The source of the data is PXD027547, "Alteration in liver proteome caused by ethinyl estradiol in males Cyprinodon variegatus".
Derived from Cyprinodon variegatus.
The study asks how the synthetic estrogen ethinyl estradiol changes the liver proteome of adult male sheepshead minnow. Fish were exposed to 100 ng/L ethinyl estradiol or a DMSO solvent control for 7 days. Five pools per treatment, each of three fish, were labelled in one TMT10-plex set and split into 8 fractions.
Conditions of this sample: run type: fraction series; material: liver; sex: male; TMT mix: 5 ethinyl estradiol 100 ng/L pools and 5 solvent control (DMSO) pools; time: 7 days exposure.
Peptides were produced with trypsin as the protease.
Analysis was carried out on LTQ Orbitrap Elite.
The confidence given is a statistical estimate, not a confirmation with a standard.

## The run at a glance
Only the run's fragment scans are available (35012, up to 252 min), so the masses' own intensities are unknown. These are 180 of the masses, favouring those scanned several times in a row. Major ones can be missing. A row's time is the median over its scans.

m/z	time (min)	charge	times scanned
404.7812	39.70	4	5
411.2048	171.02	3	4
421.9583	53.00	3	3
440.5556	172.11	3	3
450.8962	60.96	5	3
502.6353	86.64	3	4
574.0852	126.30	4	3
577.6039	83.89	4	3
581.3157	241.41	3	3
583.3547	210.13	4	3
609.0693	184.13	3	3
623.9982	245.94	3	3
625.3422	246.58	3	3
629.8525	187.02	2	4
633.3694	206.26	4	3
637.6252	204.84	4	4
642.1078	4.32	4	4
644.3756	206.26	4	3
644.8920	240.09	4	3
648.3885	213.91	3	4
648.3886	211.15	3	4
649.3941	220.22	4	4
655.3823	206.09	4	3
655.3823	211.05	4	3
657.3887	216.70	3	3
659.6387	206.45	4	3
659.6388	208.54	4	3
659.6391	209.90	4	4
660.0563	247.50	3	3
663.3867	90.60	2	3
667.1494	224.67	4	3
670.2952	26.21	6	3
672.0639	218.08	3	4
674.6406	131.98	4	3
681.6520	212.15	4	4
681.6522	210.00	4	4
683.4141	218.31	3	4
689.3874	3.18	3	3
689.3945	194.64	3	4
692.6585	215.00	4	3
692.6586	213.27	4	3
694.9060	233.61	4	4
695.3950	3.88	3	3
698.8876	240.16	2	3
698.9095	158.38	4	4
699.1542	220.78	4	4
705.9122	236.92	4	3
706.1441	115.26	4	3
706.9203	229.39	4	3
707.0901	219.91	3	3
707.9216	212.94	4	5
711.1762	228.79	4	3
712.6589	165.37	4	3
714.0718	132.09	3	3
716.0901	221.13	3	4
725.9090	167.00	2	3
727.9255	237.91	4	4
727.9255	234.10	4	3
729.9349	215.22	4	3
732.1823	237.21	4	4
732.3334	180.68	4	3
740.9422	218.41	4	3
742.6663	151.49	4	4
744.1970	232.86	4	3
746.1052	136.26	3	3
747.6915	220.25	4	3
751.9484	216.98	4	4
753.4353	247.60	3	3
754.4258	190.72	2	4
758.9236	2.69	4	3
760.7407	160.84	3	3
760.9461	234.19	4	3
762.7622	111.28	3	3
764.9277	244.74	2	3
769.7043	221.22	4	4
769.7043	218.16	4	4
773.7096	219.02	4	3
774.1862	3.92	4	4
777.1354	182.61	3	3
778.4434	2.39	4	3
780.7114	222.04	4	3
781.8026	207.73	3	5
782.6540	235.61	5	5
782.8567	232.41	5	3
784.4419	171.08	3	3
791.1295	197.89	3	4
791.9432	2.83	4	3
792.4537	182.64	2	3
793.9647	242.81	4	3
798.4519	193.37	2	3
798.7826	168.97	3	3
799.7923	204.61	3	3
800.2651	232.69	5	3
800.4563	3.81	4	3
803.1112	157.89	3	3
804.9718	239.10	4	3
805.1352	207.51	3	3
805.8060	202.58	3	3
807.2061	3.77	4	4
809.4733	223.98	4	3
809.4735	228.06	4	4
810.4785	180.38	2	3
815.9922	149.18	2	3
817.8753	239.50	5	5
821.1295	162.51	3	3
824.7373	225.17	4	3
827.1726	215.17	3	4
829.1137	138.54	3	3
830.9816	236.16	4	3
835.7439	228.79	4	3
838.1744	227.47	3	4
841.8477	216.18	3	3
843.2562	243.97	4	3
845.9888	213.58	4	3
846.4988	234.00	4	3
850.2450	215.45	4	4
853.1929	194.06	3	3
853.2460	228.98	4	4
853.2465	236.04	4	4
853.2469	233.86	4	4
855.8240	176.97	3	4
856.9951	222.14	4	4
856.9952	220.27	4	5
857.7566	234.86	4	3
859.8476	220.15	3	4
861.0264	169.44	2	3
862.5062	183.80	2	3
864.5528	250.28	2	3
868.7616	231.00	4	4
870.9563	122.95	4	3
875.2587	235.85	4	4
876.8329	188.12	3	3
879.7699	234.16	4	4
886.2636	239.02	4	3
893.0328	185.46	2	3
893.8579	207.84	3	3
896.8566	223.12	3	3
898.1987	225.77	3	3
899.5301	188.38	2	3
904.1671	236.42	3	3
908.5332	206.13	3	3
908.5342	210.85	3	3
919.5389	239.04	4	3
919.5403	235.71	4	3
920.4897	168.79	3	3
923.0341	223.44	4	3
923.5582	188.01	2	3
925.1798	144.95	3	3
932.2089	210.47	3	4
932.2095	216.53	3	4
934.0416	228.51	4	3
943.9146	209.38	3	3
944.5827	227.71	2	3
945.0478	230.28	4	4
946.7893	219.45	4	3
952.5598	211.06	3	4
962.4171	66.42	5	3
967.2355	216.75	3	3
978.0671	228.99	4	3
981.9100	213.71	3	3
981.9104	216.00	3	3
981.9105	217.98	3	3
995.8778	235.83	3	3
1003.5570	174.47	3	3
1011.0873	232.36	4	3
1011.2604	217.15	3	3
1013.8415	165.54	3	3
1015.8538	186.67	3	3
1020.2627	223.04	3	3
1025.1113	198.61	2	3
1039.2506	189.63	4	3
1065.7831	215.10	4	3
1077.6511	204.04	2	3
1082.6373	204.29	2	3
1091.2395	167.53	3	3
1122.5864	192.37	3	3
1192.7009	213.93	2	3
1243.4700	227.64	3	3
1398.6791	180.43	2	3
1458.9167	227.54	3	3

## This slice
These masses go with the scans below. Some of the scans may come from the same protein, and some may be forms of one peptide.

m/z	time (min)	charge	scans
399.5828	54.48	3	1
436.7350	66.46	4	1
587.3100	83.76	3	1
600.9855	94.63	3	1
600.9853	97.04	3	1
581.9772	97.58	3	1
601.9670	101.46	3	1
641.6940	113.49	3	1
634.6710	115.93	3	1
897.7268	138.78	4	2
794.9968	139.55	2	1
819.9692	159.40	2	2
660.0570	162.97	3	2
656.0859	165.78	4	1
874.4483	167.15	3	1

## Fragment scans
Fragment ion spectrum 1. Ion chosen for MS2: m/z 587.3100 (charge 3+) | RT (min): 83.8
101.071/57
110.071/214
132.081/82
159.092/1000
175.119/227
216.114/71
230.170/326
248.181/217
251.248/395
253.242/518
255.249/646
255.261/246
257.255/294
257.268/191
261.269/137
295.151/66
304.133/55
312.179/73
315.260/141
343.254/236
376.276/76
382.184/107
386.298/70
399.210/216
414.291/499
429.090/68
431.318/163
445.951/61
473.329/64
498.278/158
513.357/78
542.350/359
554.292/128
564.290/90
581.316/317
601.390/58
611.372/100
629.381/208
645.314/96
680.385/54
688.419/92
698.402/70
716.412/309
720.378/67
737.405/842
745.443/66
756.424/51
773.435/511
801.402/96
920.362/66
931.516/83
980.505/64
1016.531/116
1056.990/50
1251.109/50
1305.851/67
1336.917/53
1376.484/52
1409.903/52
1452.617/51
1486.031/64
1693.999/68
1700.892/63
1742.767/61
Peak annotations:
175.119	y1
312.179	y2
399.210	y3
498.278	y4
645.314	y5
801.402	y7
343.254	b1
414.291	b2
542.350	b3
629.381	b4
716.412	b5
773.435	b6
1016.531	b8
295.151	y2-NH3
382.184	y3-NH3
581.316	y5-CH4SO
680.385	y6-CH4SO
737.405	y7-CH4SO
980.505	y9-CH4SO
611.372	b4-H2O
698.402	b5-H2O
315.260	a1
386.298	a2
601.390	a4
688.419	a5
745.443	a6
304.133	internal GVM[Oxidation]
101.071	imm. Q
110.071	imm. H
159.092	imm. W
230.170	tag ion
Top candidate: [TMT6plex]-LAQSSGWGVM[Oxidation]VSHR - very high, 99%
Protein: Beta-enolase (A0A3Q2D3J9)

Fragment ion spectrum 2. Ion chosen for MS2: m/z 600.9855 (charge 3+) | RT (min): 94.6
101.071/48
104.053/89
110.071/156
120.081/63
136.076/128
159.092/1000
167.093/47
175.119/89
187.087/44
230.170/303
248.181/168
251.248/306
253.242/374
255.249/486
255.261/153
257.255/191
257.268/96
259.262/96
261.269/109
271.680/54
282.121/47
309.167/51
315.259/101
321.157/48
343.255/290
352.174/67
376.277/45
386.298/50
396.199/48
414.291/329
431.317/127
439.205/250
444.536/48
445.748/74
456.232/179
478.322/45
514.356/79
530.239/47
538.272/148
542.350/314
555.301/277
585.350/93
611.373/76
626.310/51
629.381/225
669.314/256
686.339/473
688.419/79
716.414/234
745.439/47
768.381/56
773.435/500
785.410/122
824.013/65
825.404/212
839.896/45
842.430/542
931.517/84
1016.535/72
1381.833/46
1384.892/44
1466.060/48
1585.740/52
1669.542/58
Compared with scan 1, the neutral mass is about 41.03 Da heavier. Recurring here: that scan's b1, b2, b3, b4, b5, b6, b8 and y1. Shifted by that mass: scan 1's y5 to 686.339, y7 to 842.430.
Peak annotations:
175.119	y1
456.232	y3
555.301	y4
686.339	y5
785.410	y6
842.430	y7
343.255	b1
414.291	b2
542.350	b3
629.381	b4
716.414	b5
773.435	b6
1016.535	b8
352.174	y2-NH3
439.205	y3-NH3
538.272	y4-NH3
669.314	y5-NH3
768.381	y6-NH3
825.404	y7-NH3
611.373	b4-H2O
315.259	a1
386.298	a2
514.356	a3
688.419	a5
745.439	a6
282.121	internal SH[Carbamidomethyl]
101.071	imm. Q
104.053	imm. M
110.071	imm. H
159.092	imm. W
230.170	tag ion
Top candidate: [TMT6plex]-LAQSSGWGVMVSH[Carbamidomethyl]R - moderate, 75%
Protein: Beta-enolase (A0A3Q2D3J9), if the peptide is right

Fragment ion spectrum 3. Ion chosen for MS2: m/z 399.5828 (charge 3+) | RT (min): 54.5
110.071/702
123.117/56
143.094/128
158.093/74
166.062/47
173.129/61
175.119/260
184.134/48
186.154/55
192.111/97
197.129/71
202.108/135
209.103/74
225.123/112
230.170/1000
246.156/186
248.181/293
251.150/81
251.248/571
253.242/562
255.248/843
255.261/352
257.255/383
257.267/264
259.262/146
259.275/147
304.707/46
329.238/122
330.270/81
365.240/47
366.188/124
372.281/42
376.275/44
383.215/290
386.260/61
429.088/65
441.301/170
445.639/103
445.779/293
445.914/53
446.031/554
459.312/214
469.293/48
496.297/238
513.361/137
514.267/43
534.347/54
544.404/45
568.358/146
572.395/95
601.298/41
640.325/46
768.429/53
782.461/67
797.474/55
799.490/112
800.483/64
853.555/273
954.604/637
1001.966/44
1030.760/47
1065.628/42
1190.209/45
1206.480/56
Peak annotations:
175.119	y1
246.156	y2
383.215	y3
192.111	y3^2+
496.297	y4
853.555	y5
954.604	y6
534.347	y7^2+
158.093	y1-NH3
366.188	y3-NH3
469.293	y6-NH3^2+
225.123	b2-H2O
572.395	internal ITK[TMT6plex]
110.071	imm. H
230.170	tag ion
Top candidate: [Acetyl]-SITK[TMT6plex]IHAR - very high, 99%
Protein: Beta-enolase (A0A3Q2D3J9)

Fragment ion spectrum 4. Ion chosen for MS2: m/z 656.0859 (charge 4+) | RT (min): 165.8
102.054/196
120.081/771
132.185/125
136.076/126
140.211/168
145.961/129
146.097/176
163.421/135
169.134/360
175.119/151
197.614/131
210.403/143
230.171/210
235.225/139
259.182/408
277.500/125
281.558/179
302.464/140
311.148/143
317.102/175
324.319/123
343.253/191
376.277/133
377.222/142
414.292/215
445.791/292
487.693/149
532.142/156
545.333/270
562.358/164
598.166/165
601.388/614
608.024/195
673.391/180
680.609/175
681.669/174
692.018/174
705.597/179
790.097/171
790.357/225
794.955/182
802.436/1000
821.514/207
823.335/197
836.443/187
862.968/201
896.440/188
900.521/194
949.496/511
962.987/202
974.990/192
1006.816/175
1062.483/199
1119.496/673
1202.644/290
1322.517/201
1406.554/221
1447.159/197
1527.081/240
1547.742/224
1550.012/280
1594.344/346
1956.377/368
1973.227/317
Peak annotations:
175.119	y1
790.357	y6
1062.483	y9
1119.496	y10
974.990	y17^2+
343.253	b1
414.292	b2
545.333	b3
673.391	b4
802.436	b5
949.496	b6
102.054	imm. E
120.081	imm. F
230.171	tag ion
Top candidate: [TMT6plex]-LAMQEFMILPVGASNFHEAMR - very high, 99%
Protein: Beta-enolase (A0A3Q2D3J9)

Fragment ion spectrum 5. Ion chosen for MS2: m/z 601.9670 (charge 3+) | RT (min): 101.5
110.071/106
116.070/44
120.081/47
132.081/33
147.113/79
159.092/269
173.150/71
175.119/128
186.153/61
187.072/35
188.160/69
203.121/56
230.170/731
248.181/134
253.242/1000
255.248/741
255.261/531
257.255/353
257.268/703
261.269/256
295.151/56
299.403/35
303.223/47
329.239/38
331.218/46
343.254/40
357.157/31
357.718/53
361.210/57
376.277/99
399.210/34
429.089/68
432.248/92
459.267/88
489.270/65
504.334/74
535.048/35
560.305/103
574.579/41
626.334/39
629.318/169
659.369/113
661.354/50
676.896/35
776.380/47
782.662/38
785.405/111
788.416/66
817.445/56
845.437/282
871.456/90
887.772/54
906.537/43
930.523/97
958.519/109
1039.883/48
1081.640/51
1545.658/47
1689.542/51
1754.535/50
Peak annotations:
175.119	y1
399.210	y3
629.318	y5
785.405	y7
361.210	b1
432.248	b2
560.305	b3
776.380	b5
295.151	y2-NH3
110.071	imm. H
159.092	imm. W
230.170	tag ion
Top candidate: [TMT6plex]-MAQESGWGVMVSHR - high, 90%
Protein: a variant or close relative of Beta-enolase (A0A3Q2D3J9)

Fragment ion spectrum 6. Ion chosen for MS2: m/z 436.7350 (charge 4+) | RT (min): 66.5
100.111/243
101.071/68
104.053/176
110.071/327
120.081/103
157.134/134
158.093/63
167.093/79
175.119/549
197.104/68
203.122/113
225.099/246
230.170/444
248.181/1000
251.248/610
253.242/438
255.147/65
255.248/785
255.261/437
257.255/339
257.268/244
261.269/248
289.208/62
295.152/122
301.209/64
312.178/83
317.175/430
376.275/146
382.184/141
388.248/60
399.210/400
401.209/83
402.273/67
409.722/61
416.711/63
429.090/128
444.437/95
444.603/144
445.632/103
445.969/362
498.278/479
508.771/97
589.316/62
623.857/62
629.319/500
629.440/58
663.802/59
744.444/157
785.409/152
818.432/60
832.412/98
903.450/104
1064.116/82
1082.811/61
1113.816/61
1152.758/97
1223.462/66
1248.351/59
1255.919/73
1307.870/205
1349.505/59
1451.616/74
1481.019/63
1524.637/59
Relative to scan 1, the neutral mass is about 16.00 Da lighter. The peaks in common include scan 1's y1, y2, y3 and y4. Moved by the same mass: scan 1's y5 to 629.319, y7 to 785.409.
Peak annotations:
175.119	y1
312.178	y2
399.210	y3
498.278	y4
629.319	y5
785.409	y7
158.093	y1-NH3
295.152	y2-NH3
382.184	y3-NH3
101.071	imm. Q
104.053	imm. M
110.071	imm. H
230.170	tag ion
Top candidate: [TMT6plex]-LAQSSGWGVMVSHR - high, 90%
Protein: Beta-enolase (A0A3Q2D3J9)

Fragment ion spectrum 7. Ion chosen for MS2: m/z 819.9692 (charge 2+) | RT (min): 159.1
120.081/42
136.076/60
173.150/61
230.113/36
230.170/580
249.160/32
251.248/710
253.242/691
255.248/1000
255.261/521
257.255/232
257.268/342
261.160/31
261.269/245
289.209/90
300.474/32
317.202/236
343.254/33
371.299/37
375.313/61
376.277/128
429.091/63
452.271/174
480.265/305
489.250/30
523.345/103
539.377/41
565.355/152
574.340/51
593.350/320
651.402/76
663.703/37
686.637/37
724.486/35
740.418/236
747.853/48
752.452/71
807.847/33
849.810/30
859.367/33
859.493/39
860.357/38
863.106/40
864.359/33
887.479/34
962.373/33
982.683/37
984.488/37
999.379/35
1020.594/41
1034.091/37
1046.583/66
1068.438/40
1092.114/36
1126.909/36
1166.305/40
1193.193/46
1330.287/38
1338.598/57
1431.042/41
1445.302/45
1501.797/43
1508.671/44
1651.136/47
Peak annotations:
376.277	y1
523.345	y2
651.402	y3
752.452	y4
1046.583	y6
317.202	b1
480.265	b2
593.350	b3
740.418	b4
887.479	b5
289.209	a1
452.271	a2
565.355	a3
859.493	a5
120.081	imm. F
136.076	imm. Y
230.170	tag ion
Top candidate: [TMT6plex]-SYLFFTQFK[TMT6plex] - very high, 99%
Protein: Myeloid-derived growth factor (A0A3Q2G5Q9)

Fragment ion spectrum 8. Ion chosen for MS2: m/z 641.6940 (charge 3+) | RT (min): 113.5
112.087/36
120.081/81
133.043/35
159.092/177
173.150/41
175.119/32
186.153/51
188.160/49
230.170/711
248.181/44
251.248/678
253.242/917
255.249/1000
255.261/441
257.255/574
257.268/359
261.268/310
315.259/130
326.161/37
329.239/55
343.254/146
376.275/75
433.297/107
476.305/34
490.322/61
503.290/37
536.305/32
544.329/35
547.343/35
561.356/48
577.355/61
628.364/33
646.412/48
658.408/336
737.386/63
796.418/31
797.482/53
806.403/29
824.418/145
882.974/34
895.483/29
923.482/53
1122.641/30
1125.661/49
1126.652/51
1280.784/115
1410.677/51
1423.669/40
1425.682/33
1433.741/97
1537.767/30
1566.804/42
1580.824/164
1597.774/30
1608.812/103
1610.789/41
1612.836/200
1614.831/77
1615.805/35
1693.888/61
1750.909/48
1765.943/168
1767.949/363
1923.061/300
Peak annotations:
376.275	y1
433.297	y2
561.356	y3
658.408	y4
1433.741	y10
1580.824	y11
343.254	b1
490.322	b2
577.355	b3
737.386	b4
824.418	b5
923.482	b6
544.329	y3-NH3
797.482	y5-NH3
806.403	b5-H2O
315.259	a1
796.418	a5
1923.061	parent
112.087	imm. R-NH3
120.081	imm. F
133.043	imm. C(cam)
159.092	imm. W
230.170	tag ion
Top candidate: [TMT6plex]-LFSC[Carbamidomethyl]SVWRPQGK[TMT6plex] - very high, 99%
Protein: Myeloid-derived growth factor (A0A3Q2G5Q9)

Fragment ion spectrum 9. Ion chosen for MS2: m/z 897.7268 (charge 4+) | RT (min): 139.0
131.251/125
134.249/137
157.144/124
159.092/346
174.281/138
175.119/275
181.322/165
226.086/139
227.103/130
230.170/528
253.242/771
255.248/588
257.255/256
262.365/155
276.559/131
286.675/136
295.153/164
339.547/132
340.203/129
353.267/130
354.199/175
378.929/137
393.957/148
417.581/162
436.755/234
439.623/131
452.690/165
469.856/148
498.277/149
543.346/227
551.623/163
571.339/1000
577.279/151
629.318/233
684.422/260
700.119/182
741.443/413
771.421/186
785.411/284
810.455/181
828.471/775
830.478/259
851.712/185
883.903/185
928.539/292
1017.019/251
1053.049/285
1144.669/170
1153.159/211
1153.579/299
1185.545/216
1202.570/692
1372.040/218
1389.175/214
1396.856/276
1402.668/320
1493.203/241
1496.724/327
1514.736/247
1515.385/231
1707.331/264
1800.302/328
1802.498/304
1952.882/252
Relative to scan 6, the neutral mass is about 1843.97 Da heavier. Shared peaks include scan 6's y1, y4, y5 and y7.
Peak annotations:
175.119	y1
498.277	y4
629.318	y5
785.411	y7
1202.570	y11
1514.736	y14
571.339	b3
684.422	b4
741.443	b5
828.471	b6
295.153	y2-NH3
1185.545	y11-NH3
543.346	a3
159.092	imm. W
230.170	tag ion
Top candidate: [TMT6plex]-VNQIGSVTESIQAC[Carbamidomethyl]K[TMT6plex]LAQSSGWGVMVSHR - high, 90%
Protein: Beta-enolase (A0A3Q2D3J9)

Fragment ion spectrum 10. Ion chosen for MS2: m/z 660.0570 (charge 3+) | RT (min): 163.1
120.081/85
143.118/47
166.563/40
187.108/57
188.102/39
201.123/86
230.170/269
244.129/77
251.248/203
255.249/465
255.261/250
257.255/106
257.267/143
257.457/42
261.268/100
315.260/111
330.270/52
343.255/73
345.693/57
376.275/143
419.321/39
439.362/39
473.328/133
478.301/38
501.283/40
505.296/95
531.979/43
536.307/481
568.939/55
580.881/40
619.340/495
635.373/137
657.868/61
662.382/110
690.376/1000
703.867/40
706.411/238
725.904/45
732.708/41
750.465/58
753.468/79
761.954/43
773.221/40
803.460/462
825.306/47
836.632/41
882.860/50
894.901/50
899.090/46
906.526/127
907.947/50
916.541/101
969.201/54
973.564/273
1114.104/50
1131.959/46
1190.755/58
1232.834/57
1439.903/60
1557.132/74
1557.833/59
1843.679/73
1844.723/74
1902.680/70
Peak annotations:
376.275	y1
536.307	y2
635.373	y3
706.411	y4
906.526	y6
505.296	b3
619.340	b4
690.376	b5
803.460	b6
916.541	b7
973.564	b8
662.382	a5
187.108	internal VS
201.123	internal SL
244.129	internal GVS
120.081	imm. F
230.170	tag ion
Top candidate: [TMT6plex]-FGANAILGVSLAVC[Carbamidomethyl]K[TMT6plex] - very high, 99%
Protein: Beta-enolase (A0A3Q2D3J9)

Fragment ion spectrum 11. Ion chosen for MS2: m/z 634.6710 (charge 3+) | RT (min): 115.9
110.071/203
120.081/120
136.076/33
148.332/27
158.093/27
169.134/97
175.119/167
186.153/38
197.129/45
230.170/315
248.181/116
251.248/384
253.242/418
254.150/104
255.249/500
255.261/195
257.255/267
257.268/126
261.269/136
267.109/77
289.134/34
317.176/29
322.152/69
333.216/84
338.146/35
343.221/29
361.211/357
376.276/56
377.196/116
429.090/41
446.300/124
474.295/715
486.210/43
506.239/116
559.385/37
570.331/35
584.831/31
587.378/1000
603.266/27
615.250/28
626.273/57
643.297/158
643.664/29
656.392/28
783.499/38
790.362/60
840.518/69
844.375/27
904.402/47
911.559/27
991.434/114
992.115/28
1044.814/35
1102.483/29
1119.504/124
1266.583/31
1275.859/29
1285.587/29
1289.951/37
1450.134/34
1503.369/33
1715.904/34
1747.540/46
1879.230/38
Compared with scan 4, this peptide measures about 719.32 Da lighter. Shared peaks include that scan's y1, y6 and y10.
Peak annotations:
175.119	y1
377.196	y3
506.239	y4
643.297	y5
322.152	y5^2+
790.362	y6
904.402	y7
991.434	y8
1119.504	y10
361.211	b1
474.295	b2
587.378	b3
783.499	b5
840.518	b6
911.559	b7
158.093	y1-NH3
289.134	y2-NH3
626.273	y5-NH3
333.216	a1
446.300	a2
559.385	a3
169.134	internal PV-CO
197.129	internal PV
254.150	internal PVG
267.109	internal HE
338.146	internal HEA
486.210	internal SNFH
110.071	imm. H
120.081	imm. F
230.170	tag ion
Top candidate: [TMT6plex]-MILPVGASNFHEAMR - very high, 99%
Protein: Beta-enolase (A0A3Q2D3J9)

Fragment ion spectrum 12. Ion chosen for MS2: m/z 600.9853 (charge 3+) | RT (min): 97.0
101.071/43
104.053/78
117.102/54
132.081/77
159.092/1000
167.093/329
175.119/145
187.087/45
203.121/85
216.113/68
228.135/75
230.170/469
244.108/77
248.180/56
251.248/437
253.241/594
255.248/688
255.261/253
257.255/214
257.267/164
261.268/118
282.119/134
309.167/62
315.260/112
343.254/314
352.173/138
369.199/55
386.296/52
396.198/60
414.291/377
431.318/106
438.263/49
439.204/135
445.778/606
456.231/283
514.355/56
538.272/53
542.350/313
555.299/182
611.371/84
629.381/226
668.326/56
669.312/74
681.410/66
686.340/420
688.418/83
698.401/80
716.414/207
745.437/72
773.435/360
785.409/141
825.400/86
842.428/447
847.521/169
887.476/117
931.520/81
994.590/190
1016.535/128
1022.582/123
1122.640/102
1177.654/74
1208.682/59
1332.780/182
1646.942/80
Against scan 6, the neutral mass is about 57.02 Da heavier. The peaks in common include scan 6's y1. Shifted by that mass: scan 6's y2 to 369.199, y3 to 456.231, y4 to 555.299, y5 to 686.340, y7 to 842.428.
Peak annotations:
175.119	y1
369.199	y2
456.231	y3
555.299	y4
686.340	y5
785.409	y6
842.428	y7
343.254	b1
414.291	b2
542.350	b3
629.381	b4
716.414	b5
773.435	b6
1016.535	b8
352.173	y2-NH3
439.204	y3-NH3
538.272	y4-NH3
668.326	y5-H2O
669.312	y5-NH3
825.400	y7-NH3
611.371	b4-H2O
698.401	b5-H2O
315.260	a1
386.296	a2
514.355	a3
688.418	a5
745.437	a6
216.113	internal GW-CO
244.108	internal GW
282.119	internal SH[Carbamidomethyl]
101.071	imm. Q
104.053	imm. M
159.092	imm. W
230.170	tag ion
Top candidate: [TMT6plex]-LAQSSGWGVMVSH[Carbamidomethyl]R - high, 90%
Protein: Beta-enolase (A0A3Q2D3J9)

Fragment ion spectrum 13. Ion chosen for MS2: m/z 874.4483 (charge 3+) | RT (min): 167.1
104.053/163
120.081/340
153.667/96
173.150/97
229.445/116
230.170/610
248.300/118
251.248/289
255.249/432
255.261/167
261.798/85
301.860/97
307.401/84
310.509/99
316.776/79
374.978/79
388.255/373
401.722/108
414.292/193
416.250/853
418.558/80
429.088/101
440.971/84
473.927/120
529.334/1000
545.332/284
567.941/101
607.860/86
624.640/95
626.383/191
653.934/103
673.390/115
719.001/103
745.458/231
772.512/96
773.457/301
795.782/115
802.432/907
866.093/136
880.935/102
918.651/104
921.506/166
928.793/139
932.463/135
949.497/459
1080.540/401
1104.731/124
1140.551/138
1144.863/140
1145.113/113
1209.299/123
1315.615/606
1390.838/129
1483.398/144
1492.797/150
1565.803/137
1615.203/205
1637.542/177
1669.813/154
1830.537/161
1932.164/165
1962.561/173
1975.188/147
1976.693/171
The same neutral mass as scan 4, at another charge. Shared peaks include that scan's b2, b3, b4, b5 and b6.
Peak annotations:
1315.615	y12
414.292	b2
545.332	b3
673.390	b4
802.432	b5
949.497	b6
1080.540	b7
932.463	b6-NH3
921.506	a6
104.053	imm. M
120.081	imm. F
230.170	tag ion
Top candidate: [TMT6plex]-LAMQEFMILPVGASNFHEAMR - high, 90%
Protein: Beta-enolase (A0A3Q2D3J9)

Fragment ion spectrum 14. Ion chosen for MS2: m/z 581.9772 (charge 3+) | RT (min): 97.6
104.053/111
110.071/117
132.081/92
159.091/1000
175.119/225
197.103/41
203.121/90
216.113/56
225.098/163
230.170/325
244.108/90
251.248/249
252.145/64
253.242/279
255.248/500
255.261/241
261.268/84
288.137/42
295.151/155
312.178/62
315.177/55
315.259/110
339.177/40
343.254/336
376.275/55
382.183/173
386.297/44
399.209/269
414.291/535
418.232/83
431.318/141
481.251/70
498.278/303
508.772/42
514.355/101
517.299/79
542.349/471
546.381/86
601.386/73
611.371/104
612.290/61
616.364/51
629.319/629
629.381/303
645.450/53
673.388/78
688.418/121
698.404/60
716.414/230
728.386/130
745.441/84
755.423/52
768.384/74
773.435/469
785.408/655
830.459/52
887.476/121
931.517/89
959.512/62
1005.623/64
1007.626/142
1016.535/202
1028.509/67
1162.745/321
Same neutral mass as scan 6, in a different charge state, but 31 min later. Recurring here: that scan's y1, y2, y3, y4, y5 and y7.
Peak annotations:
175.119	y1
312.178	y2
399.209	y3
498.278	y4
629.319	y5
728.386	y6
785.408	y7
1028.509	y9
343.254	b1
414.291	b2
542.349	b3
629.381	b4
716.414	b5
773.435	b6
959.512	b7
1016.535	b8
295.151	y2-NH3
382.183	y3-NH3
481.251	y4-NH3
612.290	y5-NH3
768.384	y7-NH3
611.371	b4-H2O
698.404	b5-H2O
755.423	b6-H2O
315.259	a1
386.297	a2
514.355	a3
601.386	a4
688.418	a5
745.441	a6
931.517	a7
197.103	internal SH-CO
216.113	internal GW-CO
225.098	internal SH
244.108	internal GW
288.137	internal GVM
104.053	imm. M
110.071	imm. H
159.091	imm. W
230.170	tag ion
Top candidate: [TMT6plex]-LAQSSGWGVMVSHR - very high, 99%
Protein: Beta-enolase (A0A3Q2D3J9)
Probable second peptide in the scan: [TMT6plex]-GMVVGIK[TMT6plex] [z=2] - y1 376.275, b2 418.232, b3 517.299, y3 546.381, b4 616.364, y4 645.450, b5 673.388

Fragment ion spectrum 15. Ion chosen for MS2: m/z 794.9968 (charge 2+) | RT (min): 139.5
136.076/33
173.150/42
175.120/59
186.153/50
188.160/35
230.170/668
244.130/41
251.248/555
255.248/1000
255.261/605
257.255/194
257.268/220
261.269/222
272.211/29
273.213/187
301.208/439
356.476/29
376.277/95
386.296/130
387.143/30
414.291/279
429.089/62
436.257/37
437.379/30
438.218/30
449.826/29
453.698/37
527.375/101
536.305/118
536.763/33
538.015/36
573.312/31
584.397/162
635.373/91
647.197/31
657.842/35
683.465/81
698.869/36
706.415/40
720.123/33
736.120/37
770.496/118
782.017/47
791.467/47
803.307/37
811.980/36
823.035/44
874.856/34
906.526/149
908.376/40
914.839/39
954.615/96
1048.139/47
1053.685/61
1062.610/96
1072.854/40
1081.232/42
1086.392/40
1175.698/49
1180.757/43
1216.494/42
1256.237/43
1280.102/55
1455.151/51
Compared with scan 10, this peptide measures about 389.17 Da lighter. The peaks in common include scan 10's y1, y2, y3, y4 and y6. Moved by the same mass: that scan's b5 to 301.208 (b1 here), b6 to 414.291 (b2 here), b7 to 527.375 (b3 here), b8 to 584.397 (b4 here).
Peak annotations:
376.277	y1
536.305	y2
635.373	y3
706.415	y4
906.526	y6
1062.610	y8
1175.698	y9
301.208	b1
414.291	b2
527.375	b3
584.397	b4
683.465	b5
770.496	b6
954.615	b8
1053.685	b9
273.213	a1
386.296	a2
244.130	internal GVS
230.170	tag ion
Top candidate: [TMT6plex]-AILGVSLAVC[Carbamidomethyl]K[TMT6plex] - very high, 99%
Protein: Beta-enolase (A0A3Q2D3J9)

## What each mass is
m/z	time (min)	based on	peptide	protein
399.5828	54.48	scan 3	[Acetyl]-SITK[TMT6plex]IHAR	Beta-enolase (A0A3Q2D3J9)
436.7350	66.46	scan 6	[TMT6plex]-LAQSSGWGVMVSHR	Beta-enolase (A0A3Q2D3J9)
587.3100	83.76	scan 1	[TMT6plex]-LAQSSGWGVM[Oxidation]VSHR	Beta-enolase (A0A3Q2D3J9)
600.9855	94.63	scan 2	[TMT6plex]-LAQSSGWGVMVSH[Carbamidomethyl]R (uncertain)	Beta-enolase (A0A3Q2D3J9), if the peptide is right
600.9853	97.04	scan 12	[TMT6plex]-LAQSSGWGVMVSH[Carbamidomethyl]R	Beta-enolase (A0A3Q2D3J9)
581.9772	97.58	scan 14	[TMT6plex]-LAQSSGWGVMVSHR	Beta-enolase (A0A3Q2D3J9)
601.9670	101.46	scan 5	[TMT6plex]-MAQESGWGVMVSHR	a variant or close relative of Beta-enolase (A0A3Q2D3J9)
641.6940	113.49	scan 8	[TMT6plex]-LFSC[Carbamidomethyl]SVWRPQGK[TMT6plex]	Myeloid-derived growth factor (A0A3Q2G5Q9)
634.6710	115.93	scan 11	[TMT6plex]-MILPVGASNFHEAMR	Beta-enolase (A0A3Q2D3J9)
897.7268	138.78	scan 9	[TMT6plex]-VNQIGSVTESIQAC[Carbamidomethyl]K[TMT6plex]LAQSSGWGVMVSHR	Beta-enolase (A0A3Q2D3J9)
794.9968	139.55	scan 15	[TMT6plex]-AILGVSLAVC[Carbamidomethyl]K[TMT6plex]	Beta-enolase (A0A3Q2D3J9)
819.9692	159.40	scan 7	[TMT6plex]-SYLFFTQFK[TMT6plex]	Myeloid-derived growth factor (A0A3Q2G5Q9)
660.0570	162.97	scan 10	[TMT6plex]-FGANAILGVSLAVC[Carbamidomethyl]K[TMT6plex]	Beta-enolase (A0A3Q2D3J9)
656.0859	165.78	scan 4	[TMT6plex]-LAMQEFMILPVGASNFHEAMR	Beta-enolase (A0A3Q2D3J9)
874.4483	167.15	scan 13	[TMT6plex]-LAMQEFMILPVGASNFHEAMR	Beta-enolase (A0A3Q2D3J9)

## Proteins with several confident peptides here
- Scans 1, 3, 4, 5, 6, 9, 10, 11, 12, 13, 14 and 15: 8 peptides of Beta-enolase (A0A3Q2D3J9) or of its close relatives. Scan 2 may belong here too.
- Scans 7 and 8: 2 peptides of Myeloid-derived growth factor (A0A3Q2G5Q9). These scans cover residues 79-99 of its 163 residues.